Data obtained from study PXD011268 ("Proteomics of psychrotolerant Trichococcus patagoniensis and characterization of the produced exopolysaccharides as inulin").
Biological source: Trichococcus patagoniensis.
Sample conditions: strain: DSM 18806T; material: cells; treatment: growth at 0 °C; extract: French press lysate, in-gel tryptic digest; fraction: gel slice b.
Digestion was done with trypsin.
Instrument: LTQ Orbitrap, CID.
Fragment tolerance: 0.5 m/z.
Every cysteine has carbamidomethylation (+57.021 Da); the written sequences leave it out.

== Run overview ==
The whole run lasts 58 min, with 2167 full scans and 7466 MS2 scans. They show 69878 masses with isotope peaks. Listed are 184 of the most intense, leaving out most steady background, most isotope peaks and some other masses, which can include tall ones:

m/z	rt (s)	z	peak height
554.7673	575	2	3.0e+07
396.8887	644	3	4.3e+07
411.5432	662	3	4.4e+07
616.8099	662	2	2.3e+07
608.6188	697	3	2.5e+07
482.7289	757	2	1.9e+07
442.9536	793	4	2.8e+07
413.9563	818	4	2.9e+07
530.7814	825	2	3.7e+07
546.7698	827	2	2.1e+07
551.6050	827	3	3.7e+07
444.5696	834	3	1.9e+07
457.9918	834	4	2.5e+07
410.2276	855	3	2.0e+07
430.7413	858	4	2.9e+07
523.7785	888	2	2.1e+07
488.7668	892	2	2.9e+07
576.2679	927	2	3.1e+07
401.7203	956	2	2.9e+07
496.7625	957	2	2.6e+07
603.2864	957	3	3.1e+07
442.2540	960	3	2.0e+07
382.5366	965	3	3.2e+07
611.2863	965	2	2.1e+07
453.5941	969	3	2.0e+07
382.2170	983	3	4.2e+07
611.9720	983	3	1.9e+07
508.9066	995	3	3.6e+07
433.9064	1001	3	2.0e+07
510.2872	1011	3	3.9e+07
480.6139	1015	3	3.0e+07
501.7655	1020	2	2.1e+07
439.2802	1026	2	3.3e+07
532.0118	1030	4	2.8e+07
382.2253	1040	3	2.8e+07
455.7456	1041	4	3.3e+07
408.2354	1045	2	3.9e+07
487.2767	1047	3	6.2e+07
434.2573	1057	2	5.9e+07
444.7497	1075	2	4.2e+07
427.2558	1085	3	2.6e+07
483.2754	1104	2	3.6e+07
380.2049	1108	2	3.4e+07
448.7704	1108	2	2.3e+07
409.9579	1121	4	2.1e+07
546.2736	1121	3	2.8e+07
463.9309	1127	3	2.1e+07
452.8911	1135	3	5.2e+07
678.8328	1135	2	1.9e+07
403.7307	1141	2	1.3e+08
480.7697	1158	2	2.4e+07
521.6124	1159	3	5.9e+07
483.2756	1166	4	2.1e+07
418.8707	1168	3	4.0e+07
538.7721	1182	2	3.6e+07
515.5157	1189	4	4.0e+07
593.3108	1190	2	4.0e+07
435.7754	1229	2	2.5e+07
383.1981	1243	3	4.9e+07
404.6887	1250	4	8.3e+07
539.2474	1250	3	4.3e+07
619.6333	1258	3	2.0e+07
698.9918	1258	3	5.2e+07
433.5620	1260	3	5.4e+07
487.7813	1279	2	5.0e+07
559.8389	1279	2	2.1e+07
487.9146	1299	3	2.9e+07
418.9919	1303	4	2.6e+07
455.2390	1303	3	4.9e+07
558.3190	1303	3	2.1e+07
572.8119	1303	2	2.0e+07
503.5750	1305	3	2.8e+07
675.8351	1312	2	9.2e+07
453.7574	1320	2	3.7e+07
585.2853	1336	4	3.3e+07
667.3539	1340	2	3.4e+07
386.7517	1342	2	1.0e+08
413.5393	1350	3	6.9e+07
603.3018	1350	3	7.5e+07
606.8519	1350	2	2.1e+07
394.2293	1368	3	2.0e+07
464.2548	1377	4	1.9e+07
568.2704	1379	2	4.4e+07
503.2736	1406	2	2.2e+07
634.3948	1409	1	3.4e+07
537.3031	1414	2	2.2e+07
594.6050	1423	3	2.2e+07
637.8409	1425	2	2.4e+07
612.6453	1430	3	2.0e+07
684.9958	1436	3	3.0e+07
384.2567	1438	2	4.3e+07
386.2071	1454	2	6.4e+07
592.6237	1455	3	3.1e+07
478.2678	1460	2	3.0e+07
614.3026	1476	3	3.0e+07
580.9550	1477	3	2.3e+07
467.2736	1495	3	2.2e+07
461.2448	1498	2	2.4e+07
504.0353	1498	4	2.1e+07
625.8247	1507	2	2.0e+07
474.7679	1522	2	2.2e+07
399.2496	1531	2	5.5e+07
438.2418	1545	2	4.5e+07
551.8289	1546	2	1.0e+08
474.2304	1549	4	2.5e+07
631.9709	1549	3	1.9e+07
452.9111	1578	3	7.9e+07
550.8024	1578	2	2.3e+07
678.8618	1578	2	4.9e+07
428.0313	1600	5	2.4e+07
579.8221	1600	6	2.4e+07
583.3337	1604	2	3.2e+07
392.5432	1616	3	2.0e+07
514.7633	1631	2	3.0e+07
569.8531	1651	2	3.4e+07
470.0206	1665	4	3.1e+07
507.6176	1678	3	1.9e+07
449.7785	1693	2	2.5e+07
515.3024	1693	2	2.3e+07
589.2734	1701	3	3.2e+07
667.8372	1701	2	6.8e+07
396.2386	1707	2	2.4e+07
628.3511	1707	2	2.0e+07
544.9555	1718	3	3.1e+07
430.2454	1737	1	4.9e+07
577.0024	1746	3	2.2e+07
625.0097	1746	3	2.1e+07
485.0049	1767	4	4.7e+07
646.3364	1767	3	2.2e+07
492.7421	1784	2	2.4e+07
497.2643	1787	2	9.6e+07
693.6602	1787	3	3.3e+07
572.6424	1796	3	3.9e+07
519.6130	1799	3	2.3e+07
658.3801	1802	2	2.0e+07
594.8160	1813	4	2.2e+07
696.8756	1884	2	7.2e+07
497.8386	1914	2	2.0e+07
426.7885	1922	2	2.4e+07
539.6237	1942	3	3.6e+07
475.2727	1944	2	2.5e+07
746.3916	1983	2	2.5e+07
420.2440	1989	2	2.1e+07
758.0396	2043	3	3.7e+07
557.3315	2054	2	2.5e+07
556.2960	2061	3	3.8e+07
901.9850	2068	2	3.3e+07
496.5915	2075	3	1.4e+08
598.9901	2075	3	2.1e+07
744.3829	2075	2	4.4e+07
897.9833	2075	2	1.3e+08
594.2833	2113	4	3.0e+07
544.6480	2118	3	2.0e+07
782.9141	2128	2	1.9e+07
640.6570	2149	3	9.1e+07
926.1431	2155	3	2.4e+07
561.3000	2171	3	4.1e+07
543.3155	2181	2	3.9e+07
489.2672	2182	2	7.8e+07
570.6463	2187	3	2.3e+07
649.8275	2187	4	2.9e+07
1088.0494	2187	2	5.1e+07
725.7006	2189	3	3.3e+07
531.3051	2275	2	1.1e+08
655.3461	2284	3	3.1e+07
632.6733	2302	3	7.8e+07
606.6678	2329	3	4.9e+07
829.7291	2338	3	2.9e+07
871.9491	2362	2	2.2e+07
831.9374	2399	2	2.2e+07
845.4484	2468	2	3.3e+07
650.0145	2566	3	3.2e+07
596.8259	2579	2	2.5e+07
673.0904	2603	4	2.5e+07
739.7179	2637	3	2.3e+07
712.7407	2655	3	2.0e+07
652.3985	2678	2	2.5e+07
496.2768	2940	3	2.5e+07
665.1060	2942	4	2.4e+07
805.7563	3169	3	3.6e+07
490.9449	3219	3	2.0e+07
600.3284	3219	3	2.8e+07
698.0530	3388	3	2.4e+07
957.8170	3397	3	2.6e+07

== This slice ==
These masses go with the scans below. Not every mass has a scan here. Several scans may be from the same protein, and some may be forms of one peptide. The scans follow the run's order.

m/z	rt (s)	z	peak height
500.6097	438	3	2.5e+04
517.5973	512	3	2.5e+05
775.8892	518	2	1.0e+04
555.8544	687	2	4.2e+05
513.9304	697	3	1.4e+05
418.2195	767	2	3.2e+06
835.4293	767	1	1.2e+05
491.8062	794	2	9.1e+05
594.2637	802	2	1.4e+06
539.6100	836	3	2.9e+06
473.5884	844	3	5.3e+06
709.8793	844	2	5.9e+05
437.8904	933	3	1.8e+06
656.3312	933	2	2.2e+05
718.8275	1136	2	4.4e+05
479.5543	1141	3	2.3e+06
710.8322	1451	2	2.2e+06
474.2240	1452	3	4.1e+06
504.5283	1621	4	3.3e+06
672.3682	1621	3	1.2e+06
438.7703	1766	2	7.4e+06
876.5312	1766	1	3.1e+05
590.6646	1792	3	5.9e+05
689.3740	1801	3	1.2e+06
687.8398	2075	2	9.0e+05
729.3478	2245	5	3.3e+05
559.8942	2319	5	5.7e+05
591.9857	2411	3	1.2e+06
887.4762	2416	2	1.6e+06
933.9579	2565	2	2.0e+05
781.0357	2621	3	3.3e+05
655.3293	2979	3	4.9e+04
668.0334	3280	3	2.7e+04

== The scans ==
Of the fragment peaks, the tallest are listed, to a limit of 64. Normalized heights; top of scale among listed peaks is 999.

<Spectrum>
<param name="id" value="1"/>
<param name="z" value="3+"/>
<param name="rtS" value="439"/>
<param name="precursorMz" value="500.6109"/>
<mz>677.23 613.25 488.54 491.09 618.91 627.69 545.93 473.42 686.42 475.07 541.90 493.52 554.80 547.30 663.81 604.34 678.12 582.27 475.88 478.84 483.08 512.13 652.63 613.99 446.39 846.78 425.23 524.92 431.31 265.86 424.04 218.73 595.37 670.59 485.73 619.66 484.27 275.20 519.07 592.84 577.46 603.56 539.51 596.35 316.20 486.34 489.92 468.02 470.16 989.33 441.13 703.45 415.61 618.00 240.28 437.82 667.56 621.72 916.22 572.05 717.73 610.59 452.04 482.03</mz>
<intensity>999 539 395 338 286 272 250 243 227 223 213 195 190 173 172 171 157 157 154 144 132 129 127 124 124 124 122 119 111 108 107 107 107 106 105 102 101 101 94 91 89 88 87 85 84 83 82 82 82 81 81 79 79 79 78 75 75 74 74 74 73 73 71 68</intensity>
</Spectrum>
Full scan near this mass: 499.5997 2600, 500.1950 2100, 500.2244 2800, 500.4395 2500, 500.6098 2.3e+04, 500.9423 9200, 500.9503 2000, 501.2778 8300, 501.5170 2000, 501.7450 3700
Best match: FVQHHKATFEKK (0.95)
Annotation: 275.20 -> y_2, 512.13 -> b_4, 613.25 -> b_10²⁺, 627.69 -> y_10²⁺, 677.23 -> y_11²⁺ or b_11²⁺

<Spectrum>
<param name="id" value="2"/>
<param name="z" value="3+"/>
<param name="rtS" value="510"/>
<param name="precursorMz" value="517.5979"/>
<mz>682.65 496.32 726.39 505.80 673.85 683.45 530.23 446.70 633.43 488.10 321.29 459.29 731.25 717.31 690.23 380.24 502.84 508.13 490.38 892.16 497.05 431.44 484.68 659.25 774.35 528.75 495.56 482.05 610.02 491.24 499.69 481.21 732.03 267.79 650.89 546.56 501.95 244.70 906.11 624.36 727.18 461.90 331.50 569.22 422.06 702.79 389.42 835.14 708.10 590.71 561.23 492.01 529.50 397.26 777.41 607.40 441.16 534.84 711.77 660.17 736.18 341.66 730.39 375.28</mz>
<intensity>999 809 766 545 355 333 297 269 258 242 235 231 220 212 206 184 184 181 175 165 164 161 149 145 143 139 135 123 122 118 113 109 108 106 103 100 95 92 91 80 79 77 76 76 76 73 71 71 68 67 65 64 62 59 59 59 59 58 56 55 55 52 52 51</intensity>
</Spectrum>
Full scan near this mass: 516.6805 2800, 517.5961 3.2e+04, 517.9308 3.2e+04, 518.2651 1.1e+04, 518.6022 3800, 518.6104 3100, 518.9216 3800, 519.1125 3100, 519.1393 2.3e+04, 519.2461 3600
Best match: VSVKM[Oxidation]ESDEASKPK (0.99)
Annotation: 431.44 -> y_8²⁺, 441.16 -> y_4-H2O, 446.70 -> b_8²⁺, 459.29 -> y_4, 495.56 -> y_9²⁺, 530.23 -> y_5, 546.56 -> b_10²⁺, 561.23 -> b_5, 569.22 -> y_10²⁺, 633.43 -> y_11²⁺, 659.25 -> y_6, 660.17 -> y_6 13C, 673.85 -> y_12-H2O²⁺, 682.65 -> y_12²⁺, 690.23 -> b_6, 702.79 -> b_13²⁺, 717.31 -> y_13-H2O²⁺, 726.39 -> y_13²⁺, 774.35 -> y_7, 777.41 -> b_7

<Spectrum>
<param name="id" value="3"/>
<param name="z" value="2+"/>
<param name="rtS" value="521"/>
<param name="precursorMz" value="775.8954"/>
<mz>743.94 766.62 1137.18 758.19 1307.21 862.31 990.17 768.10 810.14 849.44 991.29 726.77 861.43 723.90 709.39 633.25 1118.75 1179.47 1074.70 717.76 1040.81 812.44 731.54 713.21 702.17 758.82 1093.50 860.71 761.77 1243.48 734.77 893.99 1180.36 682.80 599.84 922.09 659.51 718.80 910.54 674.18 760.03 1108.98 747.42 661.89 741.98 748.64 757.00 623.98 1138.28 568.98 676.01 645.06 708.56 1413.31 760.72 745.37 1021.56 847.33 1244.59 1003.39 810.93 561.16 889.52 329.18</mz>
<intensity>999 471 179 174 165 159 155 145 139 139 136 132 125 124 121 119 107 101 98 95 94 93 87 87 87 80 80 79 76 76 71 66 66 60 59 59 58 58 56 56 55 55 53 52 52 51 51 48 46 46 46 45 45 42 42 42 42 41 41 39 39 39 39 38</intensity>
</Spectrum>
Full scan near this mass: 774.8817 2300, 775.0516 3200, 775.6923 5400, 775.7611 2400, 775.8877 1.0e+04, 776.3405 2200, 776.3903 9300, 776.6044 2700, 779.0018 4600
Same neutral mass as scan 2, at another charge and at about the same time. Shared peaks include scan 2's b_5, y_10²⁺, y_11²⁺ and y_12²⁺.
Best match: VSVKM[Oxidation]ESDEASKPK (0.99)
Annotation: 561.16 -> b_5, 568.98 -> y_10²⁺, 633.25 -> y_11²⁺, 682.80 -> y_12²⁺, 766.62 -> precursor-H2O²⁺, 990.17 -> y_9, 1137.18 -> y_10, 1138.28 -> y_10 13C, 1179.47 -> b_11, 1180.36 -> b_11 13C, 1307.21 -> b_12

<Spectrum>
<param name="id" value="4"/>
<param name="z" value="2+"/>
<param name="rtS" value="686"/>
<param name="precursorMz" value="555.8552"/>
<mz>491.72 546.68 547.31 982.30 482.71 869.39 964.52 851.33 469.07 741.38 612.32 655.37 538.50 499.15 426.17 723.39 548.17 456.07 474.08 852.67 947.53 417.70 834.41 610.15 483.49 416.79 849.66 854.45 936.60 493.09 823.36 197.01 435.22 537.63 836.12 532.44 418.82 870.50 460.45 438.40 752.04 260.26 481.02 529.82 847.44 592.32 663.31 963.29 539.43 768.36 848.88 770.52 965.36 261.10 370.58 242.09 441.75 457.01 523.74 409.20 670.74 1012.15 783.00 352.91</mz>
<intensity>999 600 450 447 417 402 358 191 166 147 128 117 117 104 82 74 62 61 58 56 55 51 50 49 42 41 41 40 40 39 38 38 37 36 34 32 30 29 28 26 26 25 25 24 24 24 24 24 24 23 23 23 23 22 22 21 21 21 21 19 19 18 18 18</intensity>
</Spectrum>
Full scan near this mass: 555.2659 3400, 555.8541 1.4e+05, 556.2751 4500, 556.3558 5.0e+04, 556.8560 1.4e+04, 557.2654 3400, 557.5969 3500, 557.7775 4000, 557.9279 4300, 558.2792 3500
Best match: KLQERPVIK (0.99)
Annotation: 426.17 -> b_7²⁺ or y_7-H2O²⁺, 435.22 -> y_7²⁺, 482.71 -> b_8²⁺ or y_8-H2O²⁺, 491.72 -> y_8²⁺, 499.15 -> b_4, 546.68 -> precursor-H2O²⁺, 612.32 -> y_5, 655.37 -> b_5, 723.39 -> y_6-H2O, 741.38 -> y_6, 823.36 -> a_7, 834.41 -> b_7-NH3, 851.33 -> b_7, 869.39 -> y_7, 870.50 -> y_7 13C, 947.53 -> b_8-NH3, 964.52 -> b_8, 965.36 -> b_8 13C, 982.30 -> y_8

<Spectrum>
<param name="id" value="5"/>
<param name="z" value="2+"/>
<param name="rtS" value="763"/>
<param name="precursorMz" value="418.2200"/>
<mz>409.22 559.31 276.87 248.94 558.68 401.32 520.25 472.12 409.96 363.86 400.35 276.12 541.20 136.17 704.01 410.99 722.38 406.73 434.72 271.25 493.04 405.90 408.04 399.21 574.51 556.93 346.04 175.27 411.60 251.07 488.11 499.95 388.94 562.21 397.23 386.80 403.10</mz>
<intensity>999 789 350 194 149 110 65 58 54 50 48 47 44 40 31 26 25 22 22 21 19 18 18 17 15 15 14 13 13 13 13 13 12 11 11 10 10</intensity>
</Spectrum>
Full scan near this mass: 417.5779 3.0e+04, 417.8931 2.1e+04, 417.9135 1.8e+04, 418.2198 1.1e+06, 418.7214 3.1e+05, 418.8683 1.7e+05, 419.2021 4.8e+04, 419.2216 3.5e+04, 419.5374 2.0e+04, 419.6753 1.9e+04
Best match: LYSAPER (0.98)
Annotation: 136.17 -> Y immonium, 248.94 -> a_2, 271.25 -> y_5-H2O²⁺, 276.87 -> b_2, 401.32 -> y_3, 409.22 -> precursor-H2O²⁺, 472.12 -> y_4, 541.20 -> y_5-H2O, 559.31 -> y_5, 722.38 -> y_6

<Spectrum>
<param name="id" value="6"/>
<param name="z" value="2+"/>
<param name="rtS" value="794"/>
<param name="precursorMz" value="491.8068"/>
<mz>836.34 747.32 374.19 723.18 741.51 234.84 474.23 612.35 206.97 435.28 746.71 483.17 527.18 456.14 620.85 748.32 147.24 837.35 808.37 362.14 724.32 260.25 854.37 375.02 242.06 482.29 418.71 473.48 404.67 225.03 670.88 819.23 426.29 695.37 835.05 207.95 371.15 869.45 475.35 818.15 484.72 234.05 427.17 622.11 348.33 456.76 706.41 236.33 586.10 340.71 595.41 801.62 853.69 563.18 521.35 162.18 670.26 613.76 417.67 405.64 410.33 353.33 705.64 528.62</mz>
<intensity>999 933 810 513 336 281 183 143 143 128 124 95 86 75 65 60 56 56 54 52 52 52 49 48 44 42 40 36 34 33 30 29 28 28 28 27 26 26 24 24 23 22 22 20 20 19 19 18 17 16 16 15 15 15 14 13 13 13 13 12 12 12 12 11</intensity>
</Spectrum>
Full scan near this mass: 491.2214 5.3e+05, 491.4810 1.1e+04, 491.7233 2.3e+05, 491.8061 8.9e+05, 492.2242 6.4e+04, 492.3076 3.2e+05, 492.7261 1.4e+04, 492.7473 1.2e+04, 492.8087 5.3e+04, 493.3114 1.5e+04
Relative to scan 4, this peptide measures about 128.10 Da lighter. Shared peaks include that scan's y_5, y_6, y_7 and y_7²⁺. Moved by the same mass: scan 4's b_4 to 371.15 (b_3 here), b_5 to 527.18 (b_4 here), b_7 to 723.18 (b_6 here), b_8 to 836.34 (b_7 here).
Best match: LQERPVIK (0.99)
Annotation: 225.03 -> b_2-NH3, 260.25 -> y_2, 371.15 -> b_3, 435.28 -> y_7²⁺, 456.14 -> y_4, 527.18 -> b_4, 612.35 -> y_5, 695.37 -> a_6, 723.18 -> b_6, 741.51 -> y_6, 808.37 -> a_7, 836.34 -> b_7, 837.35 -> b_7 13C, 869.45 -> y_7

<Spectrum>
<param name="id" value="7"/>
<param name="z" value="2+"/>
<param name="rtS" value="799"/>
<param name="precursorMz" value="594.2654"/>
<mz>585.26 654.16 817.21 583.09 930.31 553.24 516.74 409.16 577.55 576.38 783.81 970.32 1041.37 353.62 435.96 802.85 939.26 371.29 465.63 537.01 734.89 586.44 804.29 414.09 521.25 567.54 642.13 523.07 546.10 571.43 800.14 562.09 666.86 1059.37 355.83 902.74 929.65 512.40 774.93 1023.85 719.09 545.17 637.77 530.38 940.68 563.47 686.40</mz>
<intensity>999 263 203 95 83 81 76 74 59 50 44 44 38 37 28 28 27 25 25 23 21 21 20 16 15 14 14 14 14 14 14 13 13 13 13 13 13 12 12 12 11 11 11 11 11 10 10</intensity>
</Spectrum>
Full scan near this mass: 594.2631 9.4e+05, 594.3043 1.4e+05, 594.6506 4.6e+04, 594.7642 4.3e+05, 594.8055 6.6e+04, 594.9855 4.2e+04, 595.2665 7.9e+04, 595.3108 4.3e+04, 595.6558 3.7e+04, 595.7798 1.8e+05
Best match: QEIYAM[Oxidation]M[Oxidation]NR (0.99)
Annotation: 371.29 -> b_3, 409.16 -> y_6²⁺, 435.96 -> y_3, 465.63 -> y_7²⁺, 583.09 -> y_4, 585.26 -> precursor-H2O²⁺, 654.16 -> y_5, 817.21 -> y_6, 930.31 -> y_7, 1041.37 -> y_8-H2O

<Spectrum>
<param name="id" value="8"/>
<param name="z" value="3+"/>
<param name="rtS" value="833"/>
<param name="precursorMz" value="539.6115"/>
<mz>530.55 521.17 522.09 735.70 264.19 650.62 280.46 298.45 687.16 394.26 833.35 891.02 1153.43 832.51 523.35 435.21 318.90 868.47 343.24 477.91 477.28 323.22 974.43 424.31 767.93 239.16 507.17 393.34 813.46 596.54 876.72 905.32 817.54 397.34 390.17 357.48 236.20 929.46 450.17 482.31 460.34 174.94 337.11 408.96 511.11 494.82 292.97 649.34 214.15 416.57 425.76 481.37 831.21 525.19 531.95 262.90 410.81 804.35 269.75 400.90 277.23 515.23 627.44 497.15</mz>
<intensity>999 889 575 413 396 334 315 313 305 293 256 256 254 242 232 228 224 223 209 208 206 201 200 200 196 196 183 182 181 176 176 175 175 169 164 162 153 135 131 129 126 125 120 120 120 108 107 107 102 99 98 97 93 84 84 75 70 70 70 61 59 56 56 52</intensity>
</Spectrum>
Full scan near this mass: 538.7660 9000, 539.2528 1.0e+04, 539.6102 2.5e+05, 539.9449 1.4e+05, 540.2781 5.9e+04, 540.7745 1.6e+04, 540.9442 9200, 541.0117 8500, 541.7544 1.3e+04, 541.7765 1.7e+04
Best match: not identified

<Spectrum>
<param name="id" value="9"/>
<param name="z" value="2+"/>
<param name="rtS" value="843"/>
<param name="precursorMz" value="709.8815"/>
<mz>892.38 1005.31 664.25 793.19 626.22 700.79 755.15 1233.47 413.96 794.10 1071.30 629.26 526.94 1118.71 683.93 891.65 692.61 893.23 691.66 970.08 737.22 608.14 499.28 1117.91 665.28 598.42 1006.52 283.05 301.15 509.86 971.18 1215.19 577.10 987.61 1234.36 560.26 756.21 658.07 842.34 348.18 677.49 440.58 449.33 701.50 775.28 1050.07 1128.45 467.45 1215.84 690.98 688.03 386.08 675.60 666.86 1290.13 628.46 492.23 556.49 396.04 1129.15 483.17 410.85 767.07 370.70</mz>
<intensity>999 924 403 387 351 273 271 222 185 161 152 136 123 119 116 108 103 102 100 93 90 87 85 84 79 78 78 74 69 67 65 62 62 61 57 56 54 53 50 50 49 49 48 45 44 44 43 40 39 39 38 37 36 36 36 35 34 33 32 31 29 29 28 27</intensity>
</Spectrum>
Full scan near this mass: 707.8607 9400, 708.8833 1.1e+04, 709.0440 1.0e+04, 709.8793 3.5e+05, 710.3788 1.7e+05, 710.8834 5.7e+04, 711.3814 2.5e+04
Best match: GKDIIVESQTGSGK (0.99)
Annotation: 283.05 -> b_3-H2O, 301.15 -> b_3, 348.18 -> y_4, 386.08 -> a_4, 396.04 -> b_4-H2O, 413.96 -> b_4, 499.28 -> a_5, 526.94 -> b_5, 577.10 -> y_6, 608.14 -> b_6-H2O or b_12²⁺, 626.22 -> b_6, 664.25 -> y_7, 665.28 -> y_7 13C, 700.79 -> precursor-H2O²⁺, 737.22 -> b_7-H2O, 755.15 -> b_7, 756.21 -> b_7 13C, 775.28 -> y_8-H2O, 793.19 -> y_8, 794.10 -> y_8 13C, 842.34 -> b_8, 892.38 -> y_9, 893.23 -> y_9 13C, 1005.31 -> y_10, 1071.30 -> b_10, 1118.71 -> y_11, 1128.45 -> b_11, 1233.47 -> y_12, 1234.36 -> y_12 13C

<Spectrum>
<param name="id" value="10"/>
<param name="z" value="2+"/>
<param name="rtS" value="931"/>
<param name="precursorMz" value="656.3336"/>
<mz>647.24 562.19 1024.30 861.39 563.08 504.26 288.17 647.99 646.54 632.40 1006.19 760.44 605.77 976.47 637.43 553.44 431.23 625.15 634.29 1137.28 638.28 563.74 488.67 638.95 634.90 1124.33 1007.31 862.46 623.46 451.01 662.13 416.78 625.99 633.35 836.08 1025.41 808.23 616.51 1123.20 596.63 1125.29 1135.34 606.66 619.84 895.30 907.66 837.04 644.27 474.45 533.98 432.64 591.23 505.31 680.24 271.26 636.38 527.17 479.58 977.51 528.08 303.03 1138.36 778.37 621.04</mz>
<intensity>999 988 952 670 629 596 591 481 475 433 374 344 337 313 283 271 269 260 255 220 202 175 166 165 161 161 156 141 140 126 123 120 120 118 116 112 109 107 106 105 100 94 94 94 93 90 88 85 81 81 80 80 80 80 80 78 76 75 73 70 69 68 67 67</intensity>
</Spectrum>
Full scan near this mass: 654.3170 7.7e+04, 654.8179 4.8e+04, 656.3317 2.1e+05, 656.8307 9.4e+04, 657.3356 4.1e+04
Best match: TSFDTQKSELR (0.99)
Annotation: 271.26 -> y_2-NH3, 288.17 -> y_2, 431.23 -> y_7²⁺, 451.01 -> b_4, 488.67 -> y_8²⁺, 504.26 -> y_4, 505.31 -> y_4 13C, 562.19 -> y_9²⁺, 605.77 -> y_10²⁺, 632.40 -> y_5, 633.35 -> y_5 13C, 647.24 -> precursor-H2O²⁺, 680.24 -> b_6, 760.44 -> y_6, 808.23 -> b_7, 861.39 -> y_7, 862.46 -> y_7 13C, 895.30 -> b_8, 976.47 -> y_8, 977.51 -> y_8 13C, 1024.30 -> b_9, 1025.41 -> b_9 13C

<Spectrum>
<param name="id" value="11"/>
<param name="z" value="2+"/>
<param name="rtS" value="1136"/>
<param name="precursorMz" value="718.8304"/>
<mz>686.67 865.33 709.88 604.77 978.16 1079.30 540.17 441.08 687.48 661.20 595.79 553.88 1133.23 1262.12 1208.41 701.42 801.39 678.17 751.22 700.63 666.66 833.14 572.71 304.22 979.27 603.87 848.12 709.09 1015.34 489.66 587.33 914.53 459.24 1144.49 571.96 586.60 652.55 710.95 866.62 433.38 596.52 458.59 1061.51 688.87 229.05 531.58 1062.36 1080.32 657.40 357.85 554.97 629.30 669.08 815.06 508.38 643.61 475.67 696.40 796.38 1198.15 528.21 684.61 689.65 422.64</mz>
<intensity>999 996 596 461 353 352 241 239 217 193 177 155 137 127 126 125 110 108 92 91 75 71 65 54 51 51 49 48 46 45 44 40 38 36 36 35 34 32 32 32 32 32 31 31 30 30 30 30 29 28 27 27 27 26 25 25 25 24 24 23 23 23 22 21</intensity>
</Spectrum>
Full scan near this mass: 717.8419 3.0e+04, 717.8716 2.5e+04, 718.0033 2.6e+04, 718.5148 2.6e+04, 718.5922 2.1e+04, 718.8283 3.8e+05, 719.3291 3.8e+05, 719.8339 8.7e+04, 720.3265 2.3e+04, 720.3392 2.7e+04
Best match: DIETINM[Oxidation]YHER (0.99)
Annotation: 229.05 -> b_2, 304.22 -> y_2, 357.85 -> b_3, 441.08 -> y_3 or b_4-H2O, 459.24 -> b_4, 489.66 -> y_7²⁺, 540.17 -> y_8²⁺, 595.79 -> y_9-H2O²⁺, 604.77 -> y_9²⁺, 661.20 -> y_10²⁺, 669.08 -> b_6-NH3, 709.88 -> precursor-H2O²⁺, 751.22 -> y_5, 833.14 -> b_7, 848.12 -> y_6-NH3, 865.33 -> y_6, 978.16 -> y_7, 1079.30 -> y_8, 1080.32 -> y_8 13C, 1133.23 -> b_9, 1208.41 -> y_9, 1262.12 -> b_10

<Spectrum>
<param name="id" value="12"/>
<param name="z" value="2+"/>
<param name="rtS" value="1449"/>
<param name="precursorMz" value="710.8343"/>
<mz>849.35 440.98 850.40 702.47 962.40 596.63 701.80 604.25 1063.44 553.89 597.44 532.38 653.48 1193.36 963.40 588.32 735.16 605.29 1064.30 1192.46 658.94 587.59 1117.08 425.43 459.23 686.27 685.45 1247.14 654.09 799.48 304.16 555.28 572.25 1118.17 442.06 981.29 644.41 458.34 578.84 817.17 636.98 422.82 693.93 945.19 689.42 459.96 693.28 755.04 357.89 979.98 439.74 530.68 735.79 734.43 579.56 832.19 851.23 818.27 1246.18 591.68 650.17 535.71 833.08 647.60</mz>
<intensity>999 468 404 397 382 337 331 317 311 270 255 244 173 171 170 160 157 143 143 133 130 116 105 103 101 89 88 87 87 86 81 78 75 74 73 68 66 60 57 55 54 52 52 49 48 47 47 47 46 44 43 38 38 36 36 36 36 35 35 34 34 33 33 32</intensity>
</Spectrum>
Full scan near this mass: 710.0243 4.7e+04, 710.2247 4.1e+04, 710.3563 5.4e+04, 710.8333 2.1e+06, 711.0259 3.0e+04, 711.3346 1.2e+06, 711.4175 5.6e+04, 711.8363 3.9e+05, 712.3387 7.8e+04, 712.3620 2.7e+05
Relative to scan 11, this peptide measures about 15.99 Da lighter. The peaks in common include scan 11's b_4 and y_2. Moved by the same mass: that scan's b_7 to 817.17, y_5 to 735.16, y_6 to 849.35, y_7 to 962.40, y_8 to 1063.44.
Best match: DIETINMYHER (0.99)
Annotation: 304.16 -> y_2, 425.43 -> y_6²⁺, 440.98 -> y_3, 442.06 -> y_3 13C, 459.23 -> b_4, 532.38 -> y_8²⁺, 572.25 -> b_5, 596.63 -> y_9²⁺, 604.25 -> y_4, 605.29 -> y_4 13C, 653.48 -> y_10²⁺, 686.27 -> b_6, 701.80 -> precursor-H2O²⁺, 735.16 -> y_5, 817.17 -> b_7, 818.27 -> b_7 13C, 832.19 -> y_6-NH3, 849.35 -> y_6, 850.40 -> y_6 13C, 962.40 -> y_7, 1063.44 -> y_8, 1064.30 -> y_8 13C, 1192.46 -> y_9

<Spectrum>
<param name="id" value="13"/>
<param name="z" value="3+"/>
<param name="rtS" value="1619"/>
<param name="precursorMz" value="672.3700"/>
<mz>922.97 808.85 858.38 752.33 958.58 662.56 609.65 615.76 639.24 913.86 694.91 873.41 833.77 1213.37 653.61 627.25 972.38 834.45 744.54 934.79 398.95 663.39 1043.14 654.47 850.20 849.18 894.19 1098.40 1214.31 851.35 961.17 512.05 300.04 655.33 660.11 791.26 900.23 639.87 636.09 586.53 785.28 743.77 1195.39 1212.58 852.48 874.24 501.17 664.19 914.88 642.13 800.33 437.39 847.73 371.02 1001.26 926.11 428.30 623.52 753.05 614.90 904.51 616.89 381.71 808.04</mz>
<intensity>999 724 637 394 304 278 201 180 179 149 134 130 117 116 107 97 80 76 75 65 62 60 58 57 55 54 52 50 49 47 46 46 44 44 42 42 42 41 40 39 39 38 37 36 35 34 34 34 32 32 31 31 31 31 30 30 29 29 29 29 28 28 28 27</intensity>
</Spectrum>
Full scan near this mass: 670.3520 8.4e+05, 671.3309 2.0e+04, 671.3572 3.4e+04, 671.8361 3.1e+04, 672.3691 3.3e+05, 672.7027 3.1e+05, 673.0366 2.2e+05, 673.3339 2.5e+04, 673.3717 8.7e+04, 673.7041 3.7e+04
Best match: VAEVIDCQKVEGADKLLK (0.99)
Annotation: 300.04 -> b_3, 501.17 -> y_4, 512.05 -> b_5, 609.65 -> y_16-H2O³⁺, 614.90 -> y_11²⁺, 615.76 -> y_16³⁺, 627.25 -> b_6, 639.24 -> y_17³⁺, 694.91 -> y_12²⁺, 752.33 -> y_13²⁺, 808.85 -> y_14²⁺, 858.38 -> y_15²⁺, 873.41 -> y_8, 874.24 -> y_8 13C, 913.86 -> y_16-H2O²⁺, 922.97 -> y_16²⁺, 958.58 -> y_17²⁺, 972.38 -> y_9

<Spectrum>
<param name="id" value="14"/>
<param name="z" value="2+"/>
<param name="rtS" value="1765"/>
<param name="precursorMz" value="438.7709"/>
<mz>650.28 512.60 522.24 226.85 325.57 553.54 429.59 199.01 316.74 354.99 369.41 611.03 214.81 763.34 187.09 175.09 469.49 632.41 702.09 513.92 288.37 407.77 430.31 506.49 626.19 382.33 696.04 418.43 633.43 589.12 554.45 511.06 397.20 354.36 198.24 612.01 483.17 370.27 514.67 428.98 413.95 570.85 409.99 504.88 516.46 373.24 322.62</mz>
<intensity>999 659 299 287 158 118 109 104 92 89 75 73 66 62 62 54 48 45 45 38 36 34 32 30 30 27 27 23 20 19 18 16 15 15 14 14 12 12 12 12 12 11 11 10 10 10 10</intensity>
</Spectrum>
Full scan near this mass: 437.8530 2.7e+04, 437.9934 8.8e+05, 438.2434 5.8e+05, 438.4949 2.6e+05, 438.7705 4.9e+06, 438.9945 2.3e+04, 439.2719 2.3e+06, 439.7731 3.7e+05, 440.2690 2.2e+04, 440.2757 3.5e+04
Best match: ILQSFIR (0.98)
Annotation: 175.09 -> y_1, 199.01 -> a_2, 226.85 -> b_2, 288.37 -> y_2, 316.74 -> y_5-H2O²⁺, 325.57 -> y_5²⁺, 354.99 -> b_3, 382.33 -> y_6²⁺, 429.59 -> precursor-H2O²⁺, 522.24 -> y_4, 632.41 -> y_5-H2O, 633.43 -> y_5-H2O 13C, 650.28 -> y_5, 763.34 -> y_6

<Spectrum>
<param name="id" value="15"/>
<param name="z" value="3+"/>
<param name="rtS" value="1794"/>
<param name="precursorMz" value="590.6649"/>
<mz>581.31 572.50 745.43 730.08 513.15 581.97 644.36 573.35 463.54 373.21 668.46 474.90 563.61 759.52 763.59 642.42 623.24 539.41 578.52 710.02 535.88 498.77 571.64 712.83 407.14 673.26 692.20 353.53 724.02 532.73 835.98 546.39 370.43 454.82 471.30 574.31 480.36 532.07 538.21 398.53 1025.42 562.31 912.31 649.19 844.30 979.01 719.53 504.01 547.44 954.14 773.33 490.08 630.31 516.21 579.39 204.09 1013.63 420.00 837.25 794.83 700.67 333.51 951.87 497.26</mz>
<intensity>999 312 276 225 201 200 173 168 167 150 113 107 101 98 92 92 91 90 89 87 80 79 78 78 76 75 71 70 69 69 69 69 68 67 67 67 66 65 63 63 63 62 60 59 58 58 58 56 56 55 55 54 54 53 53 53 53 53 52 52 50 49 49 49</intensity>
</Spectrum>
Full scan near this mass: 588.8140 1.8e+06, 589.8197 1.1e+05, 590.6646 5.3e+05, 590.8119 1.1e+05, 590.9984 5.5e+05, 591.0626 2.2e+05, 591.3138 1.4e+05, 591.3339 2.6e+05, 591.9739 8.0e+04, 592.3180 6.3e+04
Best match: AGKTGIALTLVTPNEER (0.70) or anything else (0.30)
Annotation: 373.21 -> y_6²⁺, 513.15 -> b_11²⁺, 581.31 -> b_7-H2O, 644.36 -> y_5, 745.43 -> y_6

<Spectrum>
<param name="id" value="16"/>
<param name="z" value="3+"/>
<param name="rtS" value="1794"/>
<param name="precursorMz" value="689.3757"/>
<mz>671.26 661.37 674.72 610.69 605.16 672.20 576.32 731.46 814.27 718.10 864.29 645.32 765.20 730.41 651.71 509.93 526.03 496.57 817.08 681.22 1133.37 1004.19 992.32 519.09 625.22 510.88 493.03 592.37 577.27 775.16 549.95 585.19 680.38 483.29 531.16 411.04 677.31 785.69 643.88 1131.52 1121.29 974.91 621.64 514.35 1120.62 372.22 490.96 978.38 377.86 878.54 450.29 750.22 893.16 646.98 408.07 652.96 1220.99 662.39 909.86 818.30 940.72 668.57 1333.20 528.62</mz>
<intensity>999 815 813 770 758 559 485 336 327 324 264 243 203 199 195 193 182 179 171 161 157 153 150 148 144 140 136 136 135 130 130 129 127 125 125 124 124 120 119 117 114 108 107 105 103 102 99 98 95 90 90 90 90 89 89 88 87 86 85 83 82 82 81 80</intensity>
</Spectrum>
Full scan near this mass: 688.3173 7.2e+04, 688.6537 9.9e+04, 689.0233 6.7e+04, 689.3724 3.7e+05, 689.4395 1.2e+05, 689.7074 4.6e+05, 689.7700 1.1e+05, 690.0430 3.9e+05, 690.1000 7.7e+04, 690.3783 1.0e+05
Best match: YFKPTQVQQEVIPM[Oxidation]TLK (0.99)
Annotation: 411.04 -> a_3, 496.57 -> b_8²⁺, 519.09 -> b_4-NH3, 605.16 -> y_5, 625.22 -> b_10²⁺, 651.71 -> y_11²⁺, 674.72 -> b_11²⁺, 718.10 -> y_6, 731.46 -> b_12²⁺, 765.20 -> b_6, 814.27 -> y_14²⁺, 864.29 -> b_7, 878.54 -> y_15²⁺, 992.32 -> b_8

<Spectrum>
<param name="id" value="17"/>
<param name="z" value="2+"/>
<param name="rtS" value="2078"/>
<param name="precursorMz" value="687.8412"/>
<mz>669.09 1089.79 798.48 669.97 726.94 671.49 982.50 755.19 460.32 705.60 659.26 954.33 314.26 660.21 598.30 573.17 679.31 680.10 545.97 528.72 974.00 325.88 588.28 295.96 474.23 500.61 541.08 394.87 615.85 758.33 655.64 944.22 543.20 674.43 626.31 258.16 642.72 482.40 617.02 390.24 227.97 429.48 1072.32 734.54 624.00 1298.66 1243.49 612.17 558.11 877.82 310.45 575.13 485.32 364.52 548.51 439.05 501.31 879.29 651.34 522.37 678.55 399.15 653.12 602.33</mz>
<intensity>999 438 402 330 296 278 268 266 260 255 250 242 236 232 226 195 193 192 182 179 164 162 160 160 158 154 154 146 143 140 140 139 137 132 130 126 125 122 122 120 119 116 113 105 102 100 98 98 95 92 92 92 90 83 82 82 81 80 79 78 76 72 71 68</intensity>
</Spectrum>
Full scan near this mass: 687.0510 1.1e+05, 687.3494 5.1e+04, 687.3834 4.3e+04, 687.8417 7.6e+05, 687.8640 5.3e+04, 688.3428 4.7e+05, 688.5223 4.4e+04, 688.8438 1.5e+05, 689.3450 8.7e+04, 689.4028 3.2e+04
Best match: not identified

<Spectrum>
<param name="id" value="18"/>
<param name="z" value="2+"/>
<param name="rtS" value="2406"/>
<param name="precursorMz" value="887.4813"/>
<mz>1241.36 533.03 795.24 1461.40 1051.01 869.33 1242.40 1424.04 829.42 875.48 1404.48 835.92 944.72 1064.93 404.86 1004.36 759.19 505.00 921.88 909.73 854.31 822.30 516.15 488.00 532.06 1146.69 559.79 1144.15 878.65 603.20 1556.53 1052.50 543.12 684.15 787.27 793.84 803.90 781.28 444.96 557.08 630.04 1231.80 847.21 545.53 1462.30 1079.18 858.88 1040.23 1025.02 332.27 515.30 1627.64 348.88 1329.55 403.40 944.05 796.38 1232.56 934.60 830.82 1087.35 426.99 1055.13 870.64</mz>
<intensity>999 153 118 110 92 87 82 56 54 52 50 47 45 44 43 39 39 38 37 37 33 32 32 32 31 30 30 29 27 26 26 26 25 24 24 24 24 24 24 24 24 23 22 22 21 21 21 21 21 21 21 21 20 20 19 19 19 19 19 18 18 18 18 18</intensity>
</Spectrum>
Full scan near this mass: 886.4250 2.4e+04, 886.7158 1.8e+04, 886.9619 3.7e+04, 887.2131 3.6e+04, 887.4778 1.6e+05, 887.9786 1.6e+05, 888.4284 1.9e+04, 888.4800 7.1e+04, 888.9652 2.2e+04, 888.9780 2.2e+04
Best match: LAQGYPEADILASINAK (0.99)
Annotation: 444.96 -> y_4, 505.00 -> a_5, 516.15 -> b_5-NH3, 532.06 -> y_5, 533.03 -> b_5, 603.20 -> y_6, 630.04 -> b_6, 759.19 -> b_7, 795.24 -> y_15²⁺, 829.42 -> y_8, 1040.23 -> b_10-H2O, 1241.36 -> y_12, 1404.48 -> y_13, 1461.40 -> y_14, 1462.30 -> y_14 13C, 1556.53 -> b_15, 1627.64 -> b_16

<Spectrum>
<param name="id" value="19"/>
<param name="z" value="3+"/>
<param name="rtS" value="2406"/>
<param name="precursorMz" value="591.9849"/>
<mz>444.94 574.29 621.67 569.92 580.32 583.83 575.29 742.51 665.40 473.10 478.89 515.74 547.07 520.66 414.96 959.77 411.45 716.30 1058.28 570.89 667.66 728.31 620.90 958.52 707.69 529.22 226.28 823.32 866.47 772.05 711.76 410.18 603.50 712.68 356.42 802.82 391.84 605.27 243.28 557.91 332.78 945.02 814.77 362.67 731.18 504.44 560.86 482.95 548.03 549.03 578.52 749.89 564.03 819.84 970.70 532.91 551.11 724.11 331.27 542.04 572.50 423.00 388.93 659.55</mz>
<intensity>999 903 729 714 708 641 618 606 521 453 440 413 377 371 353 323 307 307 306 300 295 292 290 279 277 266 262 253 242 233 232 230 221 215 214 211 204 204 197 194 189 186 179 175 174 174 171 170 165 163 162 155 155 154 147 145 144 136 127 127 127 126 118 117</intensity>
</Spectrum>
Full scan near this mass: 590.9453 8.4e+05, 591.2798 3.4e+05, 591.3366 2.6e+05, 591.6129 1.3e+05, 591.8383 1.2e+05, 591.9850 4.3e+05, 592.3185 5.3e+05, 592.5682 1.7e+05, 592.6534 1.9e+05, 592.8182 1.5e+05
Best match: LAQGYPEADILASINAK (0.95)
Annotation: 414.96 -> y_8²⁺, 444.94 -> y_4, 473.10 -> b_9²⁺ or y_9²⁺, 520.66 -> b_10-H2O²⁺, 532.91 -> b_5, 572.50 -> y_11²⁺, 621.67 -> b_12²⁺ or y_12²⁺, 665.40 -> b_13²⁺, 716.30 -> y_7, 731.18 -> y_14²⁺ or a_7, 1058.28 -> b_10

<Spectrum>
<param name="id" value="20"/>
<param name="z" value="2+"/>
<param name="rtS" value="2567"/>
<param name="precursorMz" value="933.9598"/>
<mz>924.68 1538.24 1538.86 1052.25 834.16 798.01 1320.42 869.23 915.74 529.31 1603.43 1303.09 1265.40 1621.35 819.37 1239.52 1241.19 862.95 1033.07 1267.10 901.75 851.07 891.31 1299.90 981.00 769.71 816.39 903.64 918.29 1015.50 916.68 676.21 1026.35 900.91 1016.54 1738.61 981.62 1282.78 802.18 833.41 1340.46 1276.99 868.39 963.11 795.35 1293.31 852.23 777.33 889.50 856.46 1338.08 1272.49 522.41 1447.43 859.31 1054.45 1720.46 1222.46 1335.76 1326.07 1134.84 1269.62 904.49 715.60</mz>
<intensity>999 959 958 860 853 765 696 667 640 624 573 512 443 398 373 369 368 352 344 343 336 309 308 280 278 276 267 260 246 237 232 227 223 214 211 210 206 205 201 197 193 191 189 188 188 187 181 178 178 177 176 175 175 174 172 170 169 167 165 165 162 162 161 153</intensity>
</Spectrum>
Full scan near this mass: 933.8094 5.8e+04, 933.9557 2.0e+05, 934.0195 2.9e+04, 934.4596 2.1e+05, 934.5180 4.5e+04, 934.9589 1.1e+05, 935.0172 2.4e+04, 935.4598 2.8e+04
Best match: QGTWENVAFGTFPADVK (0.99)
Annotation: 529.31 -> y_5, 676.21 -> y_6, 777.33 -> y_7, 798.01 -> b_7-NH3, 834.16 -> y_8, 924.68 -> precursor-H2O²⁺, 1033.07 -> b_9, 1052.25 -> y_10, 1265.40 -> y_12, 1320.42 -> b_12-H2O, 1603.43 -> b_15-H2O, 1621.35 -> b_15, 1720.46 -> b_16, 1738.61 -> y_16

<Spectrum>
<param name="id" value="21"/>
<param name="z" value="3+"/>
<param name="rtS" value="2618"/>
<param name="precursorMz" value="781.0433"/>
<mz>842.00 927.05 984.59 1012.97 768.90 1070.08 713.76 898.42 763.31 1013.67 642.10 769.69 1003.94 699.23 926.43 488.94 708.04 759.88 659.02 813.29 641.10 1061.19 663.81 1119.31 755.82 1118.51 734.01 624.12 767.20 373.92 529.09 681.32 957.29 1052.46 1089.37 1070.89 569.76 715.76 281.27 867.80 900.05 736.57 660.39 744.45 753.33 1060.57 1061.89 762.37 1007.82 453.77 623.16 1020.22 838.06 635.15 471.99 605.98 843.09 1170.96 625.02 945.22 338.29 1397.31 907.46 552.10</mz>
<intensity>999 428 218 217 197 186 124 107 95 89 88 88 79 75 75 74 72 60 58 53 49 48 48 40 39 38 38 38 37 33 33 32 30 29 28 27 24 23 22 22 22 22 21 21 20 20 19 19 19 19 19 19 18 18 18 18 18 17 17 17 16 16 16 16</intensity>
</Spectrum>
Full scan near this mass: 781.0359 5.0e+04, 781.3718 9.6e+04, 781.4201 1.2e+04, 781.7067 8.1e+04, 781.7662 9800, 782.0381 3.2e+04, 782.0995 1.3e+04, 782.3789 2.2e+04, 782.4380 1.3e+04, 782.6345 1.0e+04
Best match: DSNGDGIGDIAGMTEKLDYLEK (0.99)
Annotation: 529.09 -> b_6-NH3, 569.76 -> y_9²⁺, 642.10 -> b_7-NH3, 663.81 -> y_11²⁺, 713.76 -> y_20³⁺, 755.82 -> y_13²⁺, 763.31 -> y_6-NH3, 842.00 -> y_15²⁺, 898.42 -> y_16²⁺, 926.43 -> b_10-H2O, 927.05 -> y_17²⁺, 984.59 -> y_18²⁺, 1003.94 -> y_19-H2O²⁺, 1012.97 -> y_19²⁺, 1061.19 -> y_20-H2O²⁺, 1070.08 -> y_20²⁺

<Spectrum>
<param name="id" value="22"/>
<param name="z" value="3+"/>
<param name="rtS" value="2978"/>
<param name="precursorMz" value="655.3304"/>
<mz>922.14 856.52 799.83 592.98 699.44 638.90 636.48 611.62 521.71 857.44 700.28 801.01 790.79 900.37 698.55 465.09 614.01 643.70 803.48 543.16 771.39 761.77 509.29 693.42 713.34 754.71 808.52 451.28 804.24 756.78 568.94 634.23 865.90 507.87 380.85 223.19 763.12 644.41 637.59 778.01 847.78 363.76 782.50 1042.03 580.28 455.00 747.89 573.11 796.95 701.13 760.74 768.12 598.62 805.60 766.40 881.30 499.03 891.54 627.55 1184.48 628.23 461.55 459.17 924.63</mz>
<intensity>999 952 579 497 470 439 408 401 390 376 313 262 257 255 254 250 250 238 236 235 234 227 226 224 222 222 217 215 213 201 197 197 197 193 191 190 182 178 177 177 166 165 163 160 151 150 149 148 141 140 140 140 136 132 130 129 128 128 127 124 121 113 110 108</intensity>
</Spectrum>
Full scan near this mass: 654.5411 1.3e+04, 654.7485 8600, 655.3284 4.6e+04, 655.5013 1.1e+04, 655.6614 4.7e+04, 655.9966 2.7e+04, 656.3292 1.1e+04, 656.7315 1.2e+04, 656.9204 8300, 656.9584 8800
Best match: SKEDIQDLLNDLQSMSK (0.99)
Annotation: 465.09 -> b_8²⁺, 521.71 -> b_9²⁺, 573.11 -> b_5, 580.28 -> y_5, 636.48 -> b_11²⁺, 693.42 -> y_6, 756.78 -> b_13²⁺, 808.52 -> y_7, 865.90 -> b_15²⁺ or y_15-H2O²⁺, 922.14 -> y_8

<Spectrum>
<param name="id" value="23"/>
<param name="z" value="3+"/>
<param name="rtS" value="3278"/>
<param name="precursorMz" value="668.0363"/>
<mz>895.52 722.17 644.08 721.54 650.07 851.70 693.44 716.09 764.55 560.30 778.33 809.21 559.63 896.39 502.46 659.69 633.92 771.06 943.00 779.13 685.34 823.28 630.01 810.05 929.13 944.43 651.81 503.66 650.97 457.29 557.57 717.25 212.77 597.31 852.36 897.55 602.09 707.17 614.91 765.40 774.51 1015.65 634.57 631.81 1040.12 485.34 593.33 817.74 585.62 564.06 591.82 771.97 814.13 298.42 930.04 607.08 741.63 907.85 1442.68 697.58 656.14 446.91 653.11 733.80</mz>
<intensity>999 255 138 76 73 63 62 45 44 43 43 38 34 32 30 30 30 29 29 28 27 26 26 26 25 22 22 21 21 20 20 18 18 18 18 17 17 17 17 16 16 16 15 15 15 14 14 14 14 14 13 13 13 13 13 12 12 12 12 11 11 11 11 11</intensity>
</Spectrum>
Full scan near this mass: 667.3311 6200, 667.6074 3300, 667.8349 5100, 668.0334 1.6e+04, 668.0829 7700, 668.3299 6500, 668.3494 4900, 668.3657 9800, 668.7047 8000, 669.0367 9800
Best match: VISFIGVGDNLIHDSIFR (0.99)
Annotation: 560.30 -> b_5, 644.08 -> y_11²⁺, 693.44 -> y_12²⁺, 722.17 -> y_13²⁺, 778.33 -> y_14²⁺, 895.52 -> y_16²⁺, 943.00 -> y_17-H2O²⁺

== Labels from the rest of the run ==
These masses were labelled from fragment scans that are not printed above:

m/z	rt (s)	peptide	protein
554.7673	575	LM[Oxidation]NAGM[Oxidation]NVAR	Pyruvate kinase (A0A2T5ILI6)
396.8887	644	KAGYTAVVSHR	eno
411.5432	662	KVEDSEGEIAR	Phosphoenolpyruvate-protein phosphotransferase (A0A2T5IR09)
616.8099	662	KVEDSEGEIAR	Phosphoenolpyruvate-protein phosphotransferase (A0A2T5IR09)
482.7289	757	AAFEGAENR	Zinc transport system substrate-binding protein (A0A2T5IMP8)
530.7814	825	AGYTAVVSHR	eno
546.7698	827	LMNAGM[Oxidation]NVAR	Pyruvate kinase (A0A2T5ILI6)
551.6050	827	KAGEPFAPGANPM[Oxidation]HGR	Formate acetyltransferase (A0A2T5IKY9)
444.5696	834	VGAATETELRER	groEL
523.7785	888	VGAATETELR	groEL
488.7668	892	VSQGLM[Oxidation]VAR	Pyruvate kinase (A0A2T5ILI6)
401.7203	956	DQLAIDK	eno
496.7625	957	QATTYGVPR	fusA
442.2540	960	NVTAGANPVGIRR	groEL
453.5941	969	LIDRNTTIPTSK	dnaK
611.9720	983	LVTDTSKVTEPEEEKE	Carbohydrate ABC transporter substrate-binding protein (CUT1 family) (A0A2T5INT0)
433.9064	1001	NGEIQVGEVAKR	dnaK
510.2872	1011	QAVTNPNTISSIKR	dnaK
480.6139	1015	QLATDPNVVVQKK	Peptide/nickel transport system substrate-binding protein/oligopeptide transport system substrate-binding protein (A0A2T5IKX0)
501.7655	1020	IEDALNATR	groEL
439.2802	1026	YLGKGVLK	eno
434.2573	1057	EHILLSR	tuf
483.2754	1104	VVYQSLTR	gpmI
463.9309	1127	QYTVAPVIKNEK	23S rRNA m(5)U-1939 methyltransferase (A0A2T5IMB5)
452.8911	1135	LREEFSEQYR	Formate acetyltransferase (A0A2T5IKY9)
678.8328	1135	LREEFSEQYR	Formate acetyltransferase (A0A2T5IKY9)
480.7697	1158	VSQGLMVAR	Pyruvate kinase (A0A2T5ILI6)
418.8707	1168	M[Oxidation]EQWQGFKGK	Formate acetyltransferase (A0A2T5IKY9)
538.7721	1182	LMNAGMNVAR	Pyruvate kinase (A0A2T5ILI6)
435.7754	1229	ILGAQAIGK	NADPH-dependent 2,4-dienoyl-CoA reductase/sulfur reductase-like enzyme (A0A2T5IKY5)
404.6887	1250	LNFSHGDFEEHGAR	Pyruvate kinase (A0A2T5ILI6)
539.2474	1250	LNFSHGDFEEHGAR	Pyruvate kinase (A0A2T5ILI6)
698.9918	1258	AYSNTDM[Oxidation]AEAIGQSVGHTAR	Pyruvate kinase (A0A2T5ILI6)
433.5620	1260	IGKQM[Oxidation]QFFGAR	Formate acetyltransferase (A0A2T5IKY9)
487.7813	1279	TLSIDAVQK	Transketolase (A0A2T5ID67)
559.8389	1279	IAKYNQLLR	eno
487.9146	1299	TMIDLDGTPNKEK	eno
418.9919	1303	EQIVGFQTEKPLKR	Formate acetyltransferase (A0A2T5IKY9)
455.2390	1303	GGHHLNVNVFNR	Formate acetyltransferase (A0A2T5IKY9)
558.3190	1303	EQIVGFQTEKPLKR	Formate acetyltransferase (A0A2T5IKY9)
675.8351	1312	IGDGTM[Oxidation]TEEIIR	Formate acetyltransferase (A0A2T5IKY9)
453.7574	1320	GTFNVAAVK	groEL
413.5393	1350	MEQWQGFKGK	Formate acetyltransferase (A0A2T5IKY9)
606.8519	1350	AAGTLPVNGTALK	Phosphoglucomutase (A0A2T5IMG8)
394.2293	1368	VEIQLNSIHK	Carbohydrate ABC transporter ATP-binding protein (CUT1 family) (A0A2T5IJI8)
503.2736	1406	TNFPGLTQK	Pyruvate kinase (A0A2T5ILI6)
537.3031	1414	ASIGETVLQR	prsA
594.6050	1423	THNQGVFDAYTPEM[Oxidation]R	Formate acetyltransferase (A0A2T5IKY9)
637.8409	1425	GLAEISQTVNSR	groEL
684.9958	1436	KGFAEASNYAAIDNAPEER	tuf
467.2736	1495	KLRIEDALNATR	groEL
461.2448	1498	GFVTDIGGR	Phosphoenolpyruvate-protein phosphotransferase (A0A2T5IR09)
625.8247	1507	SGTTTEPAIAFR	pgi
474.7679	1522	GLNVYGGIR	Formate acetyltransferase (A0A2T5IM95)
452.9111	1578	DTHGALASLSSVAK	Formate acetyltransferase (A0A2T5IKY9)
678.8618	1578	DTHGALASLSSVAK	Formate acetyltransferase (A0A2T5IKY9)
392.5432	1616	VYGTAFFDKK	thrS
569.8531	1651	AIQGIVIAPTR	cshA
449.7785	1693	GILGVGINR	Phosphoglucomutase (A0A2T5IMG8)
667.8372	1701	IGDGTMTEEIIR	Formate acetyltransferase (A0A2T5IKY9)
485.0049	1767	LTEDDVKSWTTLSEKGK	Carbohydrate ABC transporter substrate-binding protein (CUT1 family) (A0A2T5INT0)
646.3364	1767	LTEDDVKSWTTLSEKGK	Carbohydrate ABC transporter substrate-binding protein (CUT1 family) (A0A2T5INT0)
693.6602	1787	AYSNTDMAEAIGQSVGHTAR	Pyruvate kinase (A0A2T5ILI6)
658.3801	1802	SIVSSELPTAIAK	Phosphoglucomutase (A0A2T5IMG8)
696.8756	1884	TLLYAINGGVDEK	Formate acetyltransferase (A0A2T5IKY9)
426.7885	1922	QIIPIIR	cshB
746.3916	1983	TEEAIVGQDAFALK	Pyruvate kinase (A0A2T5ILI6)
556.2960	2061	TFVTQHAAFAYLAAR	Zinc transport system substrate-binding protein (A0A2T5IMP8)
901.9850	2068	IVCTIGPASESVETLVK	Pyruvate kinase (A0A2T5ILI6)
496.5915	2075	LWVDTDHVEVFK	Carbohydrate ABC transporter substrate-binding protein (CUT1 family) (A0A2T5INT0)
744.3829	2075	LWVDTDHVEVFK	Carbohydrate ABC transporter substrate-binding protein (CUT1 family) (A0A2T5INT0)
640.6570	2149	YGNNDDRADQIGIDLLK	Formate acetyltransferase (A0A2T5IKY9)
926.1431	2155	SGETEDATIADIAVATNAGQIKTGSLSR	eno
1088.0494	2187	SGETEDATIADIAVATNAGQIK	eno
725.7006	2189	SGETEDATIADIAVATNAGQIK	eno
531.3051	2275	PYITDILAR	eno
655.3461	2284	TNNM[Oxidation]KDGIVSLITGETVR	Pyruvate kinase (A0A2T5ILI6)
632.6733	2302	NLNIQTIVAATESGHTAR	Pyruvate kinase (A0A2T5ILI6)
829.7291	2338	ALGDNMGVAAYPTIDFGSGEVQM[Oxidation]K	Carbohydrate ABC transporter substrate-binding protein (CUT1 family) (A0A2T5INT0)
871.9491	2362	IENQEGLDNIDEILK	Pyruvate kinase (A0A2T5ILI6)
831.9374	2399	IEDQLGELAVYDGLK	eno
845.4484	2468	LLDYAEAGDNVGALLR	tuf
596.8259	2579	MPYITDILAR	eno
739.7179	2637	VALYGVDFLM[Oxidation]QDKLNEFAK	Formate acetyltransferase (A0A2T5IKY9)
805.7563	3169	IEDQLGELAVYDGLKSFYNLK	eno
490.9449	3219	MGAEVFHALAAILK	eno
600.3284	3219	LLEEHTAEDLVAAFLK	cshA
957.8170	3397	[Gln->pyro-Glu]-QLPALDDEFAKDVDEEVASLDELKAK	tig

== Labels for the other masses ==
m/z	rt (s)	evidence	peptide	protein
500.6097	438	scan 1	FVQHHKATFEKK	dbpA
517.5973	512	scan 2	VSVKM[Oxidation]ESDEASKPK	dbpA
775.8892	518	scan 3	VSVKM[Oxidation]ESDEASKPK	dbpA
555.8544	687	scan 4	KLQERPVIK	dbpA
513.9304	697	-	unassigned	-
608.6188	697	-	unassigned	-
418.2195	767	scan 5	LYSAPER	Glucan 1,6-alpha-glucosidase (A0A2T5INQ3)
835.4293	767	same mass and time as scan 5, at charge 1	LYSAPER	Glucan 1,6-alpha-glucosidase (A0A2T5INQ3)
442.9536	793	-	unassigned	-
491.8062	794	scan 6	LQERPVIK	dbpA
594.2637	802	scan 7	QEIYAM[Oxidation]M[Oxidation]NR	Glucan 1,6-alpha-glucosidase (A0A2T5INQ3)
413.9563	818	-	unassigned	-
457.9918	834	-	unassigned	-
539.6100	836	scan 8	unassigned	-
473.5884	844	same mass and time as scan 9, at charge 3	GKDIIVESQTGSGK	dbpA
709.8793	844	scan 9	GKDIIVESQTGSGK	dbpA
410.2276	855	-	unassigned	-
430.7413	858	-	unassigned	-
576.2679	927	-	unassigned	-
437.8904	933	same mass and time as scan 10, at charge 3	TSFDTQKSELR	dbpA
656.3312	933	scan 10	TSFDTQKSELR	dbpA
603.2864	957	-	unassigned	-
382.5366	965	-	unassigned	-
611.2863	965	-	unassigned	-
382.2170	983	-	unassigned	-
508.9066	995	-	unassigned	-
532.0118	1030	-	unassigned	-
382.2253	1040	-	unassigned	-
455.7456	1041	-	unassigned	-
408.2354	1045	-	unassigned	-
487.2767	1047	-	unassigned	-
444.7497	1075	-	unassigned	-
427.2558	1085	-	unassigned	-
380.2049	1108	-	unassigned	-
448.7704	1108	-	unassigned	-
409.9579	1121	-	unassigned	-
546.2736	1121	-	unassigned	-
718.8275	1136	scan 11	DIETINM[Oxidation]YHER	Glucan 1,6-alpha-glucosidase (A0A2T5INQ3)
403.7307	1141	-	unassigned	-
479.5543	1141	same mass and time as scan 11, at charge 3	DIETINM[Oxidation]YHER	Glucan 1,6-alpha-glucosidase (A0A2T5INQ3)
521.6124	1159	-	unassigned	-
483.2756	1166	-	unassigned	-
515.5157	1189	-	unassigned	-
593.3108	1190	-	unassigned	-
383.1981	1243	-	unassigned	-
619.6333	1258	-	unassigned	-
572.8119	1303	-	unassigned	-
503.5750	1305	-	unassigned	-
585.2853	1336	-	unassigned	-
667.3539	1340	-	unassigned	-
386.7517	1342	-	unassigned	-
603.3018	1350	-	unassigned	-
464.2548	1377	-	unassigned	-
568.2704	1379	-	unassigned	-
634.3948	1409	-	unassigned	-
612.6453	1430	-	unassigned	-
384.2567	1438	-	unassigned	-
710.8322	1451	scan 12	DIETINMYHER	Glucan 1,6-alpha-glucosidase (A0A2T5INQ3)
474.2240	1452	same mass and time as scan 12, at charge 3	DIETINMYHER	Glucan 1,6-alpha-glucosidase (A0A2T5INQ3)
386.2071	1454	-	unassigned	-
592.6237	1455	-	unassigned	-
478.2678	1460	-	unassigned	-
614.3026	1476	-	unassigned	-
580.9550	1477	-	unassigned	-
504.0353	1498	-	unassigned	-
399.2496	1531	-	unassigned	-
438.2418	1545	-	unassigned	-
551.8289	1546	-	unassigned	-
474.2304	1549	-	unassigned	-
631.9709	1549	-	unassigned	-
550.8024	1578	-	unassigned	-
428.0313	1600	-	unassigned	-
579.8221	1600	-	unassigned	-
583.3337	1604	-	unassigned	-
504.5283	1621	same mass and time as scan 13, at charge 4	VAEVIDCQKVEGADKLLK	metG
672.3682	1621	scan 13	VAEVIDCQKVEGADKLLK	metG
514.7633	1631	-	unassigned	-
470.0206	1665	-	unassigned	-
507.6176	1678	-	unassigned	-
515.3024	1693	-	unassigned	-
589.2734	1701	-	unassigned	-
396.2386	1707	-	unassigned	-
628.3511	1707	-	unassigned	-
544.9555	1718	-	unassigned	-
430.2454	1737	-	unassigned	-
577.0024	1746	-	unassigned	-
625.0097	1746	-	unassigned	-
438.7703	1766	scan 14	ILQSFIR	dbpA
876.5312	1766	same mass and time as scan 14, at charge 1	ILQSFIR	dbpA
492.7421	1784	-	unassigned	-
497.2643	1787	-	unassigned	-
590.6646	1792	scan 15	AGKTGIALTLVTPNEER (uncertain)	dbpA, if the peptide is right
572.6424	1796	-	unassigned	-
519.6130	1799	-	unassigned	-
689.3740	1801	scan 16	YFKPTQVQQEVIPM[Oxidation]TLK	dbpA
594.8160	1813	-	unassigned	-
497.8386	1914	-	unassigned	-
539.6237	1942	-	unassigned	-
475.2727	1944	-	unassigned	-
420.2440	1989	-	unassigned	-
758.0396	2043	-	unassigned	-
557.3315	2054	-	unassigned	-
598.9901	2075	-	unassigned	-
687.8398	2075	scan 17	unassigned	-
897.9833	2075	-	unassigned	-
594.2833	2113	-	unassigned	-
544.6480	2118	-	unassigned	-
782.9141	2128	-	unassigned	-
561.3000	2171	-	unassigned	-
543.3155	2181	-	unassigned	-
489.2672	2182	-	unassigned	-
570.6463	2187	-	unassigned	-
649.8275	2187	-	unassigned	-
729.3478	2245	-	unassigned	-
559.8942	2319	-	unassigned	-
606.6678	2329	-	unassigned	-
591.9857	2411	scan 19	LAQGYPEADILASINAK	Glucan 1,6-alpha-glucosidase (A0A2T5INQ3)
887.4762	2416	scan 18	LAQGYPEADILASINAK	Glucan 1,6-alpha-glucosidase (A0A2T5INQ3)
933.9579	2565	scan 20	QGTWENVAFGTFPADVK	metG
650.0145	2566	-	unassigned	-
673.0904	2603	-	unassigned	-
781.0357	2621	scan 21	DSNGDGIGDIAGMTEKLDYLEK	Glucan 1,6-alpha-glucosidase (A0A2T5INQ3)
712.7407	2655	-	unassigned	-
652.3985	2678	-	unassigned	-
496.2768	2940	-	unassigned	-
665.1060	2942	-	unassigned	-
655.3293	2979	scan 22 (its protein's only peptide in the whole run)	SKEDIQDLLNDLQSMSK	beta-N-acetylhexosaminidase (A0A2T5IPH1) (rests on one peptide)
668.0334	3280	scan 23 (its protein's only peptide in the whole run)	VISFIGVGDNLIHDSIFR	Poly-gamma-glutamate synthesis protein (Capsule biosynthesis protein) (A0A2T5IAT9) (rests on one peptide)
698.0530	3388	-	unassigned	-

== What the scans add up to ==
- Scans 1, 2, 3, 4, 6, 9, 10, 14 and 16: 8 peptides of ATP-dependent RNA helicase DbpA (dbpA, A0A2T5IB93). These scans cover residues 24-54, 110-120, 204-224 and 376-395 of its 482 residues. Scan 15 may belong here too.
- Scans 5, 7, 11, 12, 18, 19 and 21: 5 peptides of Glucan 1,6-alpha-glucosidase (C8U37_104102, A0A2T5INQ3). These scans cover residues 21-42, 180-188, 253-259 and 373-400 of its 541 residues.
- Scans 13 and 20: 2 peptides of Methionine--tRNA ligase (metG, A0A2T5IPC9). These scans cover residues 495-511 and 578-595 of its 672 residues.